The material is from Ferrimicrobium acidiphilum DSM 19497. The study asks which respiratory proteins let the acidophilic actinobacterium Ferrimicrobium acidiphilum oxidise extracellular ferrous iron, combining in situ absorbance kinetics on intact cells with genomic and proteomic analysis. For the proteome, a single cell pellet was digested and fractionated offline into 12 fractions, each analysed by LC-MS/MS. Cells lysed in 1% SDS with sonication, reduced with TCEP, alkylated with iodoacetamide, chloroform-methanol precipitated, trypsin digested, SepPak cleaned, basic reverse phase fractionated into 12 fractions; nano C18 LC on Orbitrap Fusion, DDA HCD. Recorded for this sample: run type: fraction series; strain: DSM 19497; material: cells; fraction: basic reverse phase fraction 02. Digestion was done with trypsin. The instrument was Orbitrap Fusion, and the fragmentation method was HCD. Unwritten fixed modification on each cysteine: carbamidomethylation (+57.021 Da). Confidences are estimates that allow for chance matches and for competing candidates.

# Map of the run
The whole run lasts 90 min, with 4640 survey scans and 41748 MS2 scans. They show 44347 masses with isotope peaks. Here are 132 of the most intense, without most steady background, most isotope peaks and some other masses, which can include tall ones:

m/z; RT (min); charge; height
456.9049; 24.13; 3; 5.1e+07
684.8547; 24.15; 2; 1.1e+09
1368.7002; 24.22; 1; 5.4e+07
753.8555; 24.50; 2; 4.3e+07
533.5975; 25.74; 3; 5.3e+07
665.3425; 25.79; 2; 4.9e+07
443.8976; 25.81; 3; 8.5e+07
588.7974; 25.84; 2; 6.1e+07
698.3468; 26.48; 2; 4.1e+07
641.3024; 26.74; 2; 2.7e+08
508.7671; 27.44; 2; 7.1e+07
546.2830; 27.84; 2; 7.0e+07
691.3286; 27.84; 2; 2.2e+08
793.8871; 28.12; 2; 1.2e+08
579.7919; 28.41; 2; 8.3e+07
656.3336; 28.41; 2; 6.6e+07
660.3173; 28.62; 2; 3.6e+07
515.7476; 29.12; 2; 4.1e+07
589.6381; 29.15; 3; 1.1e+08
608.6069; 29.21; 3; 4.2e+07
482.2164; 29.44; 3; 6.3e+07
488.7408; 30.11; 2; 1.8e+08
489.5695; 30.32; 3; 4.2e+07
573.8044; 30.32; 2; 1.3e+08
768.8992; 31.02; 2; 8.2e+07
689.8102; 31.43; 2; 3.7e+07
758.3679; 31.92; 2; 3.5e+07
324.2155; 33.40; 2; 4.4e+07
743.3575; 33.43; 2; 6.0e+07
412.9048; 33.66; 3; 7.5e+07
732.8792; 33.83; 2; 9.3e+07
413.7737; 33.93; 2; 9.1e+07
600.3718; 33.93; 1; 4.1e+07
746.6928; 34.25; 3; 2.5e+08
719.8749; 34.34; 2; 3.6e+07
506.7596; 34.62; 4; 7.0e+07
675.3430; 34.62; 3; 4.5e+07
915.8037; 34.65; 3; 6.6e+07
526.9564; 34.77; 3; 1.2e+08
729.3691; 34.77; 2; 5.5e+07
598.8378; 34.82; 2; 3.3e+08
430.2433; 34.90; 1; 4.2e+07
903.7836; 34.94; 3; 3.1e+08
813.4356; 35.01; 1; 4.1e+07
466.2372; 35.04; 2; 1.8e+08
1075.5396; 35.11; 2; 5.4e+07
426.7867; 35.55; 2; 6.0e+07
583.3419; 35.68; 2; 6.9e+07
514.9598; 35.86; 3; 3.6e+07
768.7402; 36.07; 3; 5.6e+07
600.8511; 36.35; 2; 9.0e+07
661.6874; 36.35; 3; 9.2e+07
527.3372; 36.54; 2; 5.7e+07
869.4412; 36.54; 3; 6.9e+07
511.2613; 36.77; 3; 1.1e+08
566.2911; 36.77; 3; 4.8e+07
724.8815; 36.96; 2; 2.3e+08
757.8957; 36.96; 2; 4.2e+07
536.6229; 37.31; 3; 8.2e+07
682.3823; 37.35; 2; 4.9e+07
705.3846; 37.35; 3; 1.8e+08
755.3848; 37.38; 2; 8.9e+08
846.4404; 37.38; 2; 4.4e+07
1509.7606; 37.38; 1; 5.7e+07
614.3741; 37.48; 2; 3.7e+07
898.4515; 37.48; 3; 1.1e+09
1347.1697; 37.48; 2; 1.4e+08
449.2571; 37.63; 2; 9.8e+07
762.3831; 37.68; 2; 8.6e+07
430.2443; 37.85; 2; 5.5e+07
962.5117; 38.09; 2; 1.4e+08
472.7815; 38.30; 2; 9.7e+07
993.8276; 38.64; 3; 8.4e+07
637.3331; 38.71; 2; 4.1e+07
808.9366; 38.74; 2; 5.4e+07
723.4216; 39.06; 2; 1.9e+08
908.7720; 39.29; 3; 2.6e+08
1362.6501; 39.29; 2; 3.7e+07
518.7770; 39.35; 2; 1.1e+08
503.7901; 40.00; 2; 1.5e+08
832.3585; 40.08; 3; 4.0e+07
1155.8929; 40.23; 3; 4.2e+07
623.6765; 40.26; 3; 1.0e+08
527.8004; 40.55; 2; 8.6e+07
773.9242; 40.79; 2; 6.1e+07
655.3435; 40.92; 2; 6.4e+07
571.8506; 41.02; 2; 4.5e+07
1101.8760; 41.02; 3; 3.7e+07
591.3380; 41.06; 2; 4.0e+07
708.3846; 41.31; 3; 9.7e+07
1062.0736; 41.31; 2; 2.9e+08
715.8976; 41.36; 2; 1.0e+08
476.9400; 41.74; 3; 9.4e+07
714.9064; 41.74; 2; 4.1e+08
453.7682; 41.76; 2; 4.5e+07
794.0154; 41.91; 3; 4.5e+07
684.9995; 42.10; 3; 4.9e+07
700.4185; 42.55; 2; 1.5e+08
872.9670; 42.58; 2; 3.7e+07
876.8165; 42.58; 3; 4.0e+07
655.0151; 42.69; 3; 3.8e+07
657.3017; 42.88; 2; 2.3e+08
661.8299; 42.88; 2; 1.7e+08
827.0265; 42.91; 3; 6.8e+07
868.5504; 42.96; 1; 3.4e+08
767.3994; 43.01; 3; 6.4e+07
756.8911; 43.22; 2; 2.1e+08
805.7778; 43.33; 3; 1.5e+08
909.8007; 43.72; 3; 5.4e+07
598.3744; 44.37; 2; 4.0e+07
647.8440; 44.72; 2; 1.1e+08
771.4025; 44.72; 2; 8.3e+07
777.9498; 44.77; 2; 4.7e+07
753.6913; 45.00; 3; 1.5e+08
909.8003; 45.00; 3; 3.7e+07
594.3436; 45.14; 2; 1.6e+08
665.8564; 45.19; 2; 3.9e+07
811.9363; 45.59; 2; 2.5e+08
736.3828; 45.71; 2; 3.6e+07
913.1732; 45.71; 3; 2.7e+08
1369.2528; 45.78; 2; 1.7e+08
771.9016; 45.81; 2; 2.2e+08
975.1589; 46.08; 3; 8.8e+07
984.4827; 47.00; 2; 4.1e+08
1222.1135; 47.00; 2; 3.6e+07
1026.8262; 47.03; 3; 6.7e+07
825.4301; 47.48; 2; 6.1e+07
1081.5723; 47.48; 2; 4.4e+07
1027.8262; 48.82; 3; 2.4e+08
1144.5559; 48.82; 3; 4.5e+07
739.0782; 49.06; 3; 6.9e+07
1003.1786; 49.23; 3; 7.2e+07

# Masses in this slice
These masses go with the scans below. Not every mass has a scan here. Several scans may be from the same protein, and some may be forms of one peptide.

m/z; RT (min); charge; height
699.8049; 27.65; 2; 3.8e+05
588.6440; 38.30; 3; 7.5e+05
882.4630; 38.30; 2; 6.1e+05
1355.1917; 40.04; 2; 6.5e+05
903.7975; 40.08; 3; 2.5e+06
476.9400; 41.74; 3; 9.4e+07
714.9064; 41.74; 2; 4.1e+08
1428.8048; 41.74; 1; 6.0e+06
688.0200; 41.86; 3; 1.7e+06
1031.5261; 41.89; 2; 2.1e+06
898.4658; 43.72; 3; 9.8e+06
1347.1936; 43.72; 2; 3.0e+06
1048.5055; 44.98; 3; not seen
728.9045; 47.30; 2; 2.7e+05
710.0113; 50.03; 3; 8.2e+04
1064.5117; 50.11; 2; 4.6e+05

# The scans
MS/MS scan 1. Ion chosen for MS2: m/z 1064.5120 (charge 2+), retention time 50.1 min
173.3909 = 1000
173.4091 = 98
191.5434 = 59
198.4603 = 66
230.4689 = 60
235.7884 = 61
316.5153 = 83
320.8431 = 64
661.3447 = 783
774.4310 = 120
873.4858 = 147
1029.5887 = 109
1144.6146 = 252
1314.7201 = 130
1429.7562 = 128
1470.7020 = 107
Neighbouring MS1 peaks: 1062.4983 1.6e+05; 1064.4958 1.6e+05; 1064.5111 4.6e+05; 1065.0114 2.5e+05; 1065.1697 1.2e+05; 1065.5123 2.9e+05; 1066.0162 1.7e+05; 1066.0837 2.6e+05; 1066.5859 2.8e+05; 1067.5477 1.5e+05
Proposed sequence: MADSFFDGIDGVVIPGGFGAR
Probability correct: 90%
Explained peaks: 661.3447 is y(7), 774.4310 is y(8), 1029.5887 is y(11), 1144.6146 is y(12), 1314.7201 is y(14), 1429.7562 is y(15)

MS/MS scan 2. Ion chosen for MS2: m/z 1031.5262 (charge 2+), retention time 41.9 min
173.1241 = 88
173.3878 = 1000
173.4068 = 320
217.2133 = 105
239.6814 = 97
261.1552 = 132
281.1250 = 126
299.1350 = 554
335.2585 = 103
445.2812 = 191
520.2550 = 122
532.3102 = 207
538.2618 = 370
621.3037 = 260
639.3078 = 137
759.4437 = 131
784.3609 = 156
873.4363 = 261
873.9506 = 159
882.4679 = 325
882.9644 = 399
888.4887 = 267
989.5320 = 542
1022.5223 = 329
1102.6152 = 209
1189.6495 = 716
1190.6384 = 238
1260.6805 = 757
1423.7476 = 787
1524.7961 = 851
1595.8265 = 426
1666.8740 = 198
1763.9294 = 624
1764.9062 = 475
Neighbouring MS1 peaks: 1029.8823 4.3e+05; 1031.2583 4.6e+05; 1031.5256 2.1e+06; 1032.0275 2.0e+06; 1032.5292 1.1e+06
Proposed sequence: PSNPAATYASLTENLSALNK
Probability correct: 99%
Explained peaks: 261.1552 is y(2), 281.1250 is b(3)-H2O, 299.1350 is b(3), 445.2812 is y(4), 520.2550 is b(6)-H2O, 532.3102 is y(5), 538.2618 is b(6), 621.3037 is b(7)-H2O, 639.3078 is b(7), 759.4437 is y(7), 784.3609 is b(8)-H2O, 873.9506 is y(17)-NH3(2+), 882.4679 is y(17)(2+), 882.9644 is y(17)(2+) iso1, 888.4887 is y(8), 989.5320 is y(9), 1022.5223 is prec-H2O(2+), 1102.6152 is y(10), 1189.6495 is y(11), 1260.6805 is y(12), 1423.7476 is y(13), 1524.7961 is y(14), 1595.8265 is y(15), 1666.8740 is y(16), 1763.9294 is y(17)

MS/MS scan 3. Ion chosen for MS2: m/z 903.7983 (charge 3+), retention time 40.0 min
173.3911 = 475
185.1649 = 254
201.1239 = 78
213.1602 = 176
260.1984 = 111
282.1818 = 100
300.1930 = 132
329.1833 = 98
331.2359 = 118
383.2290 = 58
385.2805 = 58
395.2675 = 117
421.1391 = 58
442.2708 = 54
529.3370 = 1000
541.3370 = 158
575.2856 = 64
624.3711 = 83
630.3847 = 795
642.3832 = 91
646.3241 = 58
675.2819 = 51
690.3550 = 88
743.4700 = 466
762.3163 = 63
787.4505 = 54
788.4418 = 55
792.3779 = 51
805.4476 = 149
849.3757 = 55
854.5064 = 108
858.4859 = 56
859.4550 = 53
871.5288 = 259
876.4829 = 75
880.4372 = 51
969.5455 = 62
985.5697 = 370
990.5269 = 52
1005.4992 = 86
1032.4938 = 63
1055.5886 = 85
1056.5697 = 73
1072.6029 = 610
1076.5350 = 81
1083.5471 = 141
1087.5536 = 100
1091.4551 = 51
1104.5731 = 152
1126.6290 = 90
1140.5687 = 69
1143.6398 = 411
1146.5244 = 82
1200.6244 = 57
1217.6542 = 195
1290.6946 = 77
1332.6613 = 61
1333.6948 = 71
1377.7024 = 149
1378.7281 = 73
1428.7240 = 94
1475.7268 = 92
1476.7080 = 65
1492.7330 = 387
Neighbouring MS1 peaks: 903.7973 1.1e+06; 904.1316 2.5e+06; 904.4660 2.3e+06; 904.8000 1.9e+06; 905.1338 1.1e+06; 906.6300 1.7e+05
Proposed sequence: VISLQTYANNIDSM[Oxidation]ASNQITPTAIK
Probability correct: 99%
Explained peaks: 185.1649 is a(2), 201.1239 is internal-IS, 213.1602 is b(2), 260.1984 is y(2), 282.1818 is b(3)-H2O, 300.1930 is b(3), 329.1833 is internal-SLQ, 331.2359 is y(3), 383.2290 is internal-PTAI, 395.2675 is b(4)-H2O, 421.1391 is internal-DSM[Oxidation]A, 442.2708 is internal-ISLQ, 529.3370 is y(5), 541.3370 is b(5), 624.3711 is b(6)-H2O, 630.3847 is y(6), 642.3832 is b(6), 743.4700 is y(7), 805.4476 is b(7), 854.5064 is y(8)-NH3, 859.4550 is b(8)-NH3, 871.5288 is y(8), 876.4829 is b(8), 985.5697 is y(9), 990.5269 is b(9), 1072.6029 is y(10), 1087.5536 is b(10)-NH3, 1104.5731 is b(10), 1143.6398 is y(11), 1200.6244 is b(11)-NH3, 1217.6542 is b(11), 1377.7024 is y(13), 1492.7330 is y(14)

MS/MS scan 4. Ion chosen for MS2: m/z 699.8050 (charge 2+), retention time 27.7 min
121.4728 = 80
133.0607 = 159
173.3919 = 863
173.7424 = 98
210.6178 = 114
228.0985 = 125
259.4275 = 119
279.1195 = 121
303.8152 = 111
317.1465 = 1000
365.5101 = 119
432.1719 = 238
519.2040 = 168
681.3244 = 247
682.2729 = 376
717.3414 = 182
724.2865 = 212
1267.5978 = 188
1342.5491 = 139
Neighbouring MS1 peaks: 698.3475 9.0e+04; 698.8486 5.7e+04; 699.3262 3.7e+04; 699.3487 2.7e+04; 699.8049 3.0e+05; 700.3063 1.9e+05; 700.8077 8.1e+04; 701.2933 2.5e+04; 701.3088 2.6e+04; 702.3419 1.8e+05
Proposed sequence: GSTISGDVYSDPSN
Probability correct: 90%
Explained peaks: 133.0607 is y(1), 228.0985 is b(3)-H2O, 317.1465 is y(3), 432.1719 is y(4), 519.2040 is y(5), 682.2729 is y(6), 717.3414 is b(8)

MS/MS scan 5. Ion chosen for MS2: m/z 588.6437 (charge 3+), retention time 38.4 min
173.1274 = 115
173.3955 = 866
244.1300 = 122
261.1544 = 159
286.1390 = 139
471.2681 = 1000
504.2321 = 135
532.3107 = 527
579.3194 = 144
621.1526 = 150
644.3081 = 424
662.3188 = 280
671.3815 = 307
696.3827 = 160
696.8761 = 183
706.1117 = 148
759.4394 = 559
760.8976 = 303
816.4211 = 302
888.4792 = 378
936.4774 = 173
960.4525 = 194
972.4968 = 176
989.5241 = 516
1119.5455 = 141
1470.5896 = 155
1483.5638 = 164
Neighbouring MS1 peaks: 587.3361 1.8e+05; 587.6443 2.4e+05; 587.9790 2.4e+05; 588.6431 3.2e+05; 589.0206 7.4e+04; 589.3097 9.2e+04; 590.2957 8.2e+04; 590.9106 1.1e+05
Against scan 2, the neutral mass is about 298.13 Da lighter. Shared peaks include scan 2's y(2), y(5), y(7), y(8) and y(9).
Proposed sequence: PAATYASLTENLSALNK
Probability correct: 90%
Explained peaks: 244.1300 is y(2)-NH3, 261.1544 is y(2), 532.3107 is y(5), 644.3081 is b(7)-H2O, 662.3188 is b(7), 759.4394 is y(7), 888.4792 is y(8), 972.4968 is y(9)-NH3, 989.5241 is y(9), 1119.5455 is b(11)

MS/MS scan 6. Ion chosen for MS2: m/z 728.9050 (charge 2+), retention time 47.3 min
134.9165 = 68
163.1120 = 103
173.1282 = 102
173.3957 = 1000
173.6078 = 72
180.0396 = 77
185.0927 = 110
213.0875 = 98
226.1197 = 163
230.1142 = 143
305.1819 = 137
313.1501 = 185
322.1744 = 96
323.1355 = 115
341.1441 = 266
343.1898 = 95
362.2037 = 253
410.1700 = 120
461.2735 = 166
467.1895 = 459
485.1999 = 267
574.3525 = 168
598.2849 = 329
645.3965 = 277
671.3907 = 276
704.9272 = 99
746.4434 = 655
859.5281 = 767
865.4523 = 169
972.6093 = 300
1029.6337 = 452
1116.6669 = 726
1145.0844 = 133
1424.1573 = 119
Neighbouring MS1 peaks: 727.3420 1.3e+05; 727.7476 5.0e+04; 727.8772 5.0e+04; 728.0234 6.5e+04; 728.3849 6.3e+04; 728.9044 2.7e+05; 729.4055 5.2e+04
Proposed sequence: [Formyl]-SPQSGLLTALVGSAK
Probability correct: 90%
Explained peaks: 185.0927 is a(2), 213.0875 is b(2), 226.1197 is internal-PQ, 305.1819 is y(3), 313.1501 is a(3), 323.1355 is b(3)-H2O, 341.1441 is b(3), 362.2037 is y(4), 410.1700 is b(4)-H2O, 461.2735 is y(5), 467.1895 is b(5)-H2O, 485.1999 is b(5), 574.3525 is y(6), 598.2849 is b(6), 645.3965 is y(7), 671.3907 is y(14)(2+), 746.4434 is y(8), 859.5281 is y(9), 865.4523 is b(9)-H2O, 972.6093 is y(10), 1029.6337 is y(11), 1116.6669 is y(12)

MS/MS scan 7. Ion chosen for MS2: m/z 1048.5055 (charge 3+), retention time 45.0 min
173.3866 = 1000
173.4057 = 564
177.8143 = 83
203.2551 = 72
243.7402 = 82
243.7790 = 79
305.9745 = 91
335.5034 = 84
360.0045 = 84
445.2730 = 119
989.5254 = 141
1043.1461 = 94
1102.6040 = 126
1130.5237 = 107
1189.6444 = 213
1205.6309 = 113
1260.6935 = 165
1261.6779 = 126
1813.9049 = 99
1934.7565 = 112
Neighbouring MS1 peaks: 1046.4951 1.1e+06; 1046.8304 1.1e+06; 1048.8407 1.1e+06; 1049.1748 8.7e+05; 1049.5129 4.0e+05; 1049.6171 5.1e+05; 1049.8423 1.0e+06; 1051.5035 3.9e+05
Compared with scan 2, the neutral mass is about 1081.46 Da heavier. Shared peaks include scan 2's y(4), y(9), y(10), y(11) and y(12).
Proposed sequence: GSTISGDVYSDPSNPAATYASLTENLSALNK
Probability correct: 60%
Explained peaks: 445.2730 is y(4), 989.5254 is y(9), 1102.6040 is y(10), 1189.6444 is y(11), 1260.6935 is y(12)

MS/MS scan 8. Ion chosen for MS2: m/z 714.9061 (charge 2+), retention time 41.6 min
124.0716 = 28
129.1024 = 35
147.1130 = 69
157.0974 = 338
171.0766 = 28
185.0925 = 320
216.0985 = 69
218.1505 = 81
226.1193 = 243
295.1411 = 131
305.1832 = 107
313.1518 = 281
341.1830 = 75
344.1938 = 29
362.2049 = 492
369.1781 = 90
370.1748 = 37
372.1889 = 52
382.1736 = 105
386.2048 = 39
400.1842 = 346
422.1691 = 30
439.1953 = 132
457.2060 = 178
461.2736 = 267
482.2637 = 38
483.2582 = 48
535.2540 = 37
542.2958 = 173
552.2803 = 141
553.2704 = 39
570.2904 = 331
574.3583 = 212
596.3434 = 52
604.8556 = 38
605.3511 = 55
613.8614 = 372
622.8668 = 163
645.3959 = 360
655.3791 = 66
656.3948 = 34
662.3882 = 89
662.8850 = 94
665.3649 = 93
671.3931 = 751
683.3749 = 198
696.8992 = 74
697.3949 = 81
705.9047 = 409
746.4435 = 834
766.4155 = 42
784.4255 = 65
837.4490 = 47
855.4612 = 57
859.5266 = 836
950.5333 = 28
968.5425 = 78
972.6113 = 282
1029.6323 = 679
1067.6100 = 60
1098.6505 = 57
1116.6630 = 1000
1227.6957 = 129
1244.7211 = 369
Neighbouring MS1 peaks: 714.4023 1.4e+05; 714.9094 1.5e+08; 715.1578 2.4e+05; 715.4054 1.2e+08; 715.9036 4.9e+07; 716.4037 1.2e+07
Compared with scan 6, the neutral mass is about 28.00 Da lighter. Recurring here: that scan's y(6), y(7), y(8), y(9), y(10), y(11), y(12) and y(14)(2+). Moved by the same mass: scan 6's b(2) to 185.0925, b(3) to 313.1518, b(5) to 457.2060, b(6) to 570.2904.
Proposed sequence: SPQSGLLTALVGSAK
Probability correct: 99%
Explained peaks: 129.1024 is y(1)-H2O, 147.1130 is y(1), 157.0974 is a(2), 185.0925 is b(2), 216.0985 is internal-QS, 218.1505 is y(2), 226.1193 is internal-PQ, 295.1411 is b(3)-H2O, 305.1832 is y(3), 313.1518 is b(3), 344.1938 is y(4)-H2O, 362.2049 is y(4), 370.1748 is internal-PQSG, 372.1889 is a(4), 382.1736 is b(4)-H2O, 386.2048 is internal-QSGL, 400.1842 is b(4), 439.1953 is b(5)-H2O, 457.2060 is b(5), 461.2736 is y(5), 483.2582 is internal-PQSGL, 542.2958 is a(6), 552.2803 is b(6)-H2O, 570.2904 is b(6), 574.3583 is y(6), 596.3434 is internal-PQSGLL, 613.8614 is y(13)-H2O(2+), 622.8668 is y(13)(2+), 645.3959 is y(7), 655.3791 is a(7), 662.3882 is y(14)-H2O(2+), 662.8850 is y(14)-NH3(2+), 665.3649 is b(7)-H2O, 671.3931 is y(14)(2+), 683.3749 is b(7), 705.9047 is prec-H2O(2+), 746.4435 is y(8), 766.4155 is b(8)-H2O, 784.4255 is b(8), 837.4490 is b(9)-H2O, 855.4612 is b(9), 859.5266 is y(9), 950.5333 is b(10)-H2O, 968.5425 is b(10), 972.6113 is y(10), 1029.6323 is y(11), 1067.6100 is b(11), 1098.6505 is y(12)-H2O, 1116.6630 is y(12), 1227.6957 is y(13)-NH3, 1244.7211 is y(13)

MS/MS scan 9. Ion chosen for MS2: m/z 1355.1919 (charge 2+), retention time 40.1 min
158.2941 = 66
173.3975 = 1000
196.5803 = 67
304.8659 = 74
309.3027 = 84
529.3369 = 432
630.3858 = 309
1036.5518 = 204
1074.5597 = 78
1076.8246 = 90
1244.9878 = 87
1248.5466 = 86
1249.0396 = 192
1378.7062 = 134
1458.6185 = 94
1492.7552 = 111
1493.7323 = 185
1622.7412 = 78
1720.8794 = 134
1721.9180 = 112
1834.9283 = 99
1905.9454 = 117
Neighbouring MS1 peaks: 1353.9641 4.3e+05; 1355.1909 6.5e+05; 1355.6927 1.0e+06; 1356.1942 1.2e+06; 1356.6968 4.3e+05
The same neutral mass as scan 3, at another charge and at about the same time. Recurring here: scan 3's y(5), y(6) and y(14).
Proposed sequence: VISLQTYANNIDSM[Oxidation]ASNQITPTAIK
Probability correct: 60%
Explained peaks: 529.3369 is y(5), 630.3858 is y(6), 1492.7552 is y(14)

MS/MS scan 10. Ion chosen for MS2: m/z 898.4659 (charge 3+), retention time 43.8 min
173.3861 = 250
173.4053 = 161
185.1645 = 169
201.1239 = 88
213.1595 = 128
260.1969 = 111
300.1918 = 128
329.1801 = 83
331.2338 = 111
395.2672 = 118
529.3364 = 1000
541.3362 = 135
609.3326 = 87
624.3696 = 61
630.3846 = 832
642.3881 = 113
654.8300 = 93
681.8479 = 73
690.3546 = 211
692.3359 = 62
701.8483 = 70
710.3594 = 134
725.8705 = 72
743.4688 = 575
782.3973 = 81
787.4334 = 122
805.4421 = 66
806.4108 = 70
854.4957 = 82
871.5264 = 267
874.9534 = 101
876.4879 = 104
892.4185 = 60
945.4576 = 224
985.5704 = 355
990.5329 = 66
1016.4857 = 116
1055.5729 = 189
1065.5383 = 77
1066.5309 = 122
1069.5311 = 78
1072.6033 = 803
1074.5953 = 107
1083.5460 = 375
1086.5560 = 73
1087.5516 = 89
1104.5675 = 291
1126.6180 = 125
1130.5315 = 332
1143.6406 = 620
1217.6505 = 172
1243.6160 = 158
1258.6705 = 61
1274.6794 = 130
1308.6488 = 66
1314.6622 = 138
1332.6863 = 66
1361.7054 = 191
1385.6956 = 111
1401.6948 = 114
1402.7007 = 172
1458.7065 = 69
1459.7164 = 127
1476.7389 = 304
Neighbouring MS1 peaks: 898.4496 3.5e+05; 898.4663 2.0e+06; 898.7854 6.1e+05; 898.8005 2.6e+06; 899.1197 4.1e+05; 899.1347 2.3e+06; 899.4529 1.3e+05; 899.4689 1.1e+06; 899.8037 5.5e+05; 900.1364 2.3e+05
Relative to scan 3, this peptide measures about 16.00 Da lighter. Recurring here: scan 3's y(3), y(5), y(6), y(7), y(8), y(9), y(10) and y(11). Moved by the same mass: that scan's y(13) to 1361.7054, y(14) to 1476.7389.
Proposed sequence: VISLQTYANNIDSMASNQITPTAIK
Probability correct: 99%
Explained peaks: 185.1645 is a(2), 201.1239 is internal-IS, 213.1595 is b(2), 260.1969 is y(2), 300.1918 is b(3), 329.1801 is internal-SLQ, 331.2338 is y(3), 395.2672 is b(4)-H2O, 529.3364 is y(5), 541.3362 is b(5), 624.3696 is b(6)-H2O, 630.3846 is y(6), 642.3881 is b(6), 743.4688 is y(7), 787.4334 is b(7)-H2O, 805.4421 is b(7), 854.4957 is y(8)-NH3, 871.5264 is y(8), 876.4879 is b(8), 985.5704 is y(9), 990.5329 is b(9), 1055.5729 is y(10)-NH3, 1072.6033 is y(10), 1086.5560 is b(10)-H2O, 1087.5516 is b(10)-NH3, 1104.5675 is b(10), 1126.6180 is y(11)-NH3, 1143.6406 is y(11), 1217.6505 is b(11), 1274.6794 is y(12), 1314.6622 is b(12)-H2O, 1332.6863 is b(12), 1361.7054 is y(13), 1401.6948 is b(13)-H2O, 1402.7007 is b(13)-NH3, 1459.7164 is y(14)-NH3, 1476.7389 is y(14)

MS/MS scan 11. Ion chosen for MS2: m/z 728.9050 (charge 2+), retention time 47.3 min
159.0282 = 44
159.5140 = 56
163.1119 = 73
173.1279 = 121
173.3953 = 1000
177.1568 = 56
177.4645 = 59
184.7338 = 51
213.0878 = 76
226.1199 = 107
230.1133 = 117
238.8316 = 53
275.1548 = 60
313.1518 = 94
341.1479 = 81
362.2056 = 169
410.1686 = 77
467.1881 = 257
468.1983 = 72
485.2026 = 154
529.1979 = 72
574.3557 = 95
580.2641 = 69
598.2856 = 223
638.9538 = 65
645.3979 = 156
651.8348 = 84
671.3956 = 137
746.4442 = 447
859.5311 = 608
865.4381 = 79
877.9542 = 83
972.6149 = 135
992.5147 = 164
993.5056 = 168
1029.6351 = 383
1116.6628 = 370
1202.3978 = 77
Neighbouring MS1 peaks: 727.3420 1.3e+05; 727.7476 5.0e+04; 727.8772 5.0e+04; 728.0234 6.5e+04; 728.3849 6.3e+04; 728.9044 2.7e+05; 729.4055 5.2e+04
Same precursor as scan 6 and at about the same time. Recurring here: that scan's y(6), y(7), y(8), y(9), y(10), y(11), y(12) and y(14)(2+).
Proposed sequence: [Formyl]-SPQSGLLTALVGSAK
Probability correct: 90%
Explained peaks: 213.0878 is b(2), 226.1199 is internal-PQ, 313.1518 is a(3), 341.1479 is b(3), 362.2056 is y(4), 410.1686 is b(4)-H2O, 467.1881 is b(5)-H2O, 485.2026 is b(5), 574.3557 is y(6), 598.2856 is b(6), 645.3979 is y(7), 671.3956 is y(14)(2+), 746.4442 is y(8), 859.5311 is y(9), 865.4381 is b(9)-H2O, 972.6149 is y(10), 1029.6351 is y(11), 1116.6628 is y(12)

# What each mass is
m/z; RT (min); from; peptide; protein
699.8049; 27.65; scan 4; GSTISGDVYSDPSN; Lipoprotein (A0A0D8FT10)
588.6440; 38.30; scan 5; PAATYASLTENLSALNK; Lipoprotein (A0A0D8FT10)
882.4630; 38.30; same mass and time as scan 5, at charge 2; PAATYASLTENLSALNK; Lipoprotein (A0A0D8FT10)
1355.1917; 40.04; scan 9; VISLQTYANNIDSM[Oxidation]ASNQITPTAIK (uncertain); Lipoprotein (A0A0D8FT10), if the peptide is right
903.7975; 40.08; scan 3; VISLQTYANNIDSM[Oxidation]ASNQITPTAIK; Lipoprotein (A0A0D8FT10)
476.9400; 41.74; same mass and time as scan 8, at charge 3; SPQSGLLTALVGSAK; Lipoprotein (A0A0D8FT10)
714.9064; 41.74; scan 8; SPQSGLLTALVGSAK; Lipoprotein (A0A0D8FT10)
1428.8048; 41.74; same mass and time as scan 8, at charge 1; SPQSGLLTALVGSAK; Lipoprotein (A0A0D8FT10)
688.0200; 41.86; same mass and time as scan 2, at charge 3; PSNPAATYASLTENLSALNK; Lipoprotein (A0A0D8FT10)
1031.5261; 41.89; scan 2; PSNPAATYASLTENLSALNK; Lipoprotein (A0A0D8FT10)
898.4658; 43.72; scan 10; VISLQTYANNIDSMASNQITPTAIK; Lipoprotein (A0A0D8FT10)
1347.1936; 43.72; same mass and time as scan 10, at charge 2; VISLQTYANNIDSMASNQITPTAIK; Lipoprotein (A0A0D8FT10)
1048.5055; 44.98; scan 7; GSTISGDVYSDPSNPAATYASLTENLSALNK (uncertain); Lipoprotein (A0A0D8FT10), if the peptide is right
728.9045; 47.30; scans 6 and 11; [Formyl]-SPQSGLLTALVGSAK; Lipoprotein (A0A0D8FT10)
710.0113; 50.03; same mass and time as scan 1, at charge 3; MADSFFDGIDGVVIPGGFGAR; pyrG
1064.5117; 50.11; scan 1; MADSFFDGIDGVVIPGGFGAR; pyrG

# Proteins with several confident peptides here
- Scans 2, 3, 4, 5, 6, 8, 10 and 11: 5 peptides of Lipoprotein (FEAC_17750, A0A0D8FT10). These scans cover residues 81-111 and 145-184 of its 307 residues. Scans 7 and 9 may belong here too.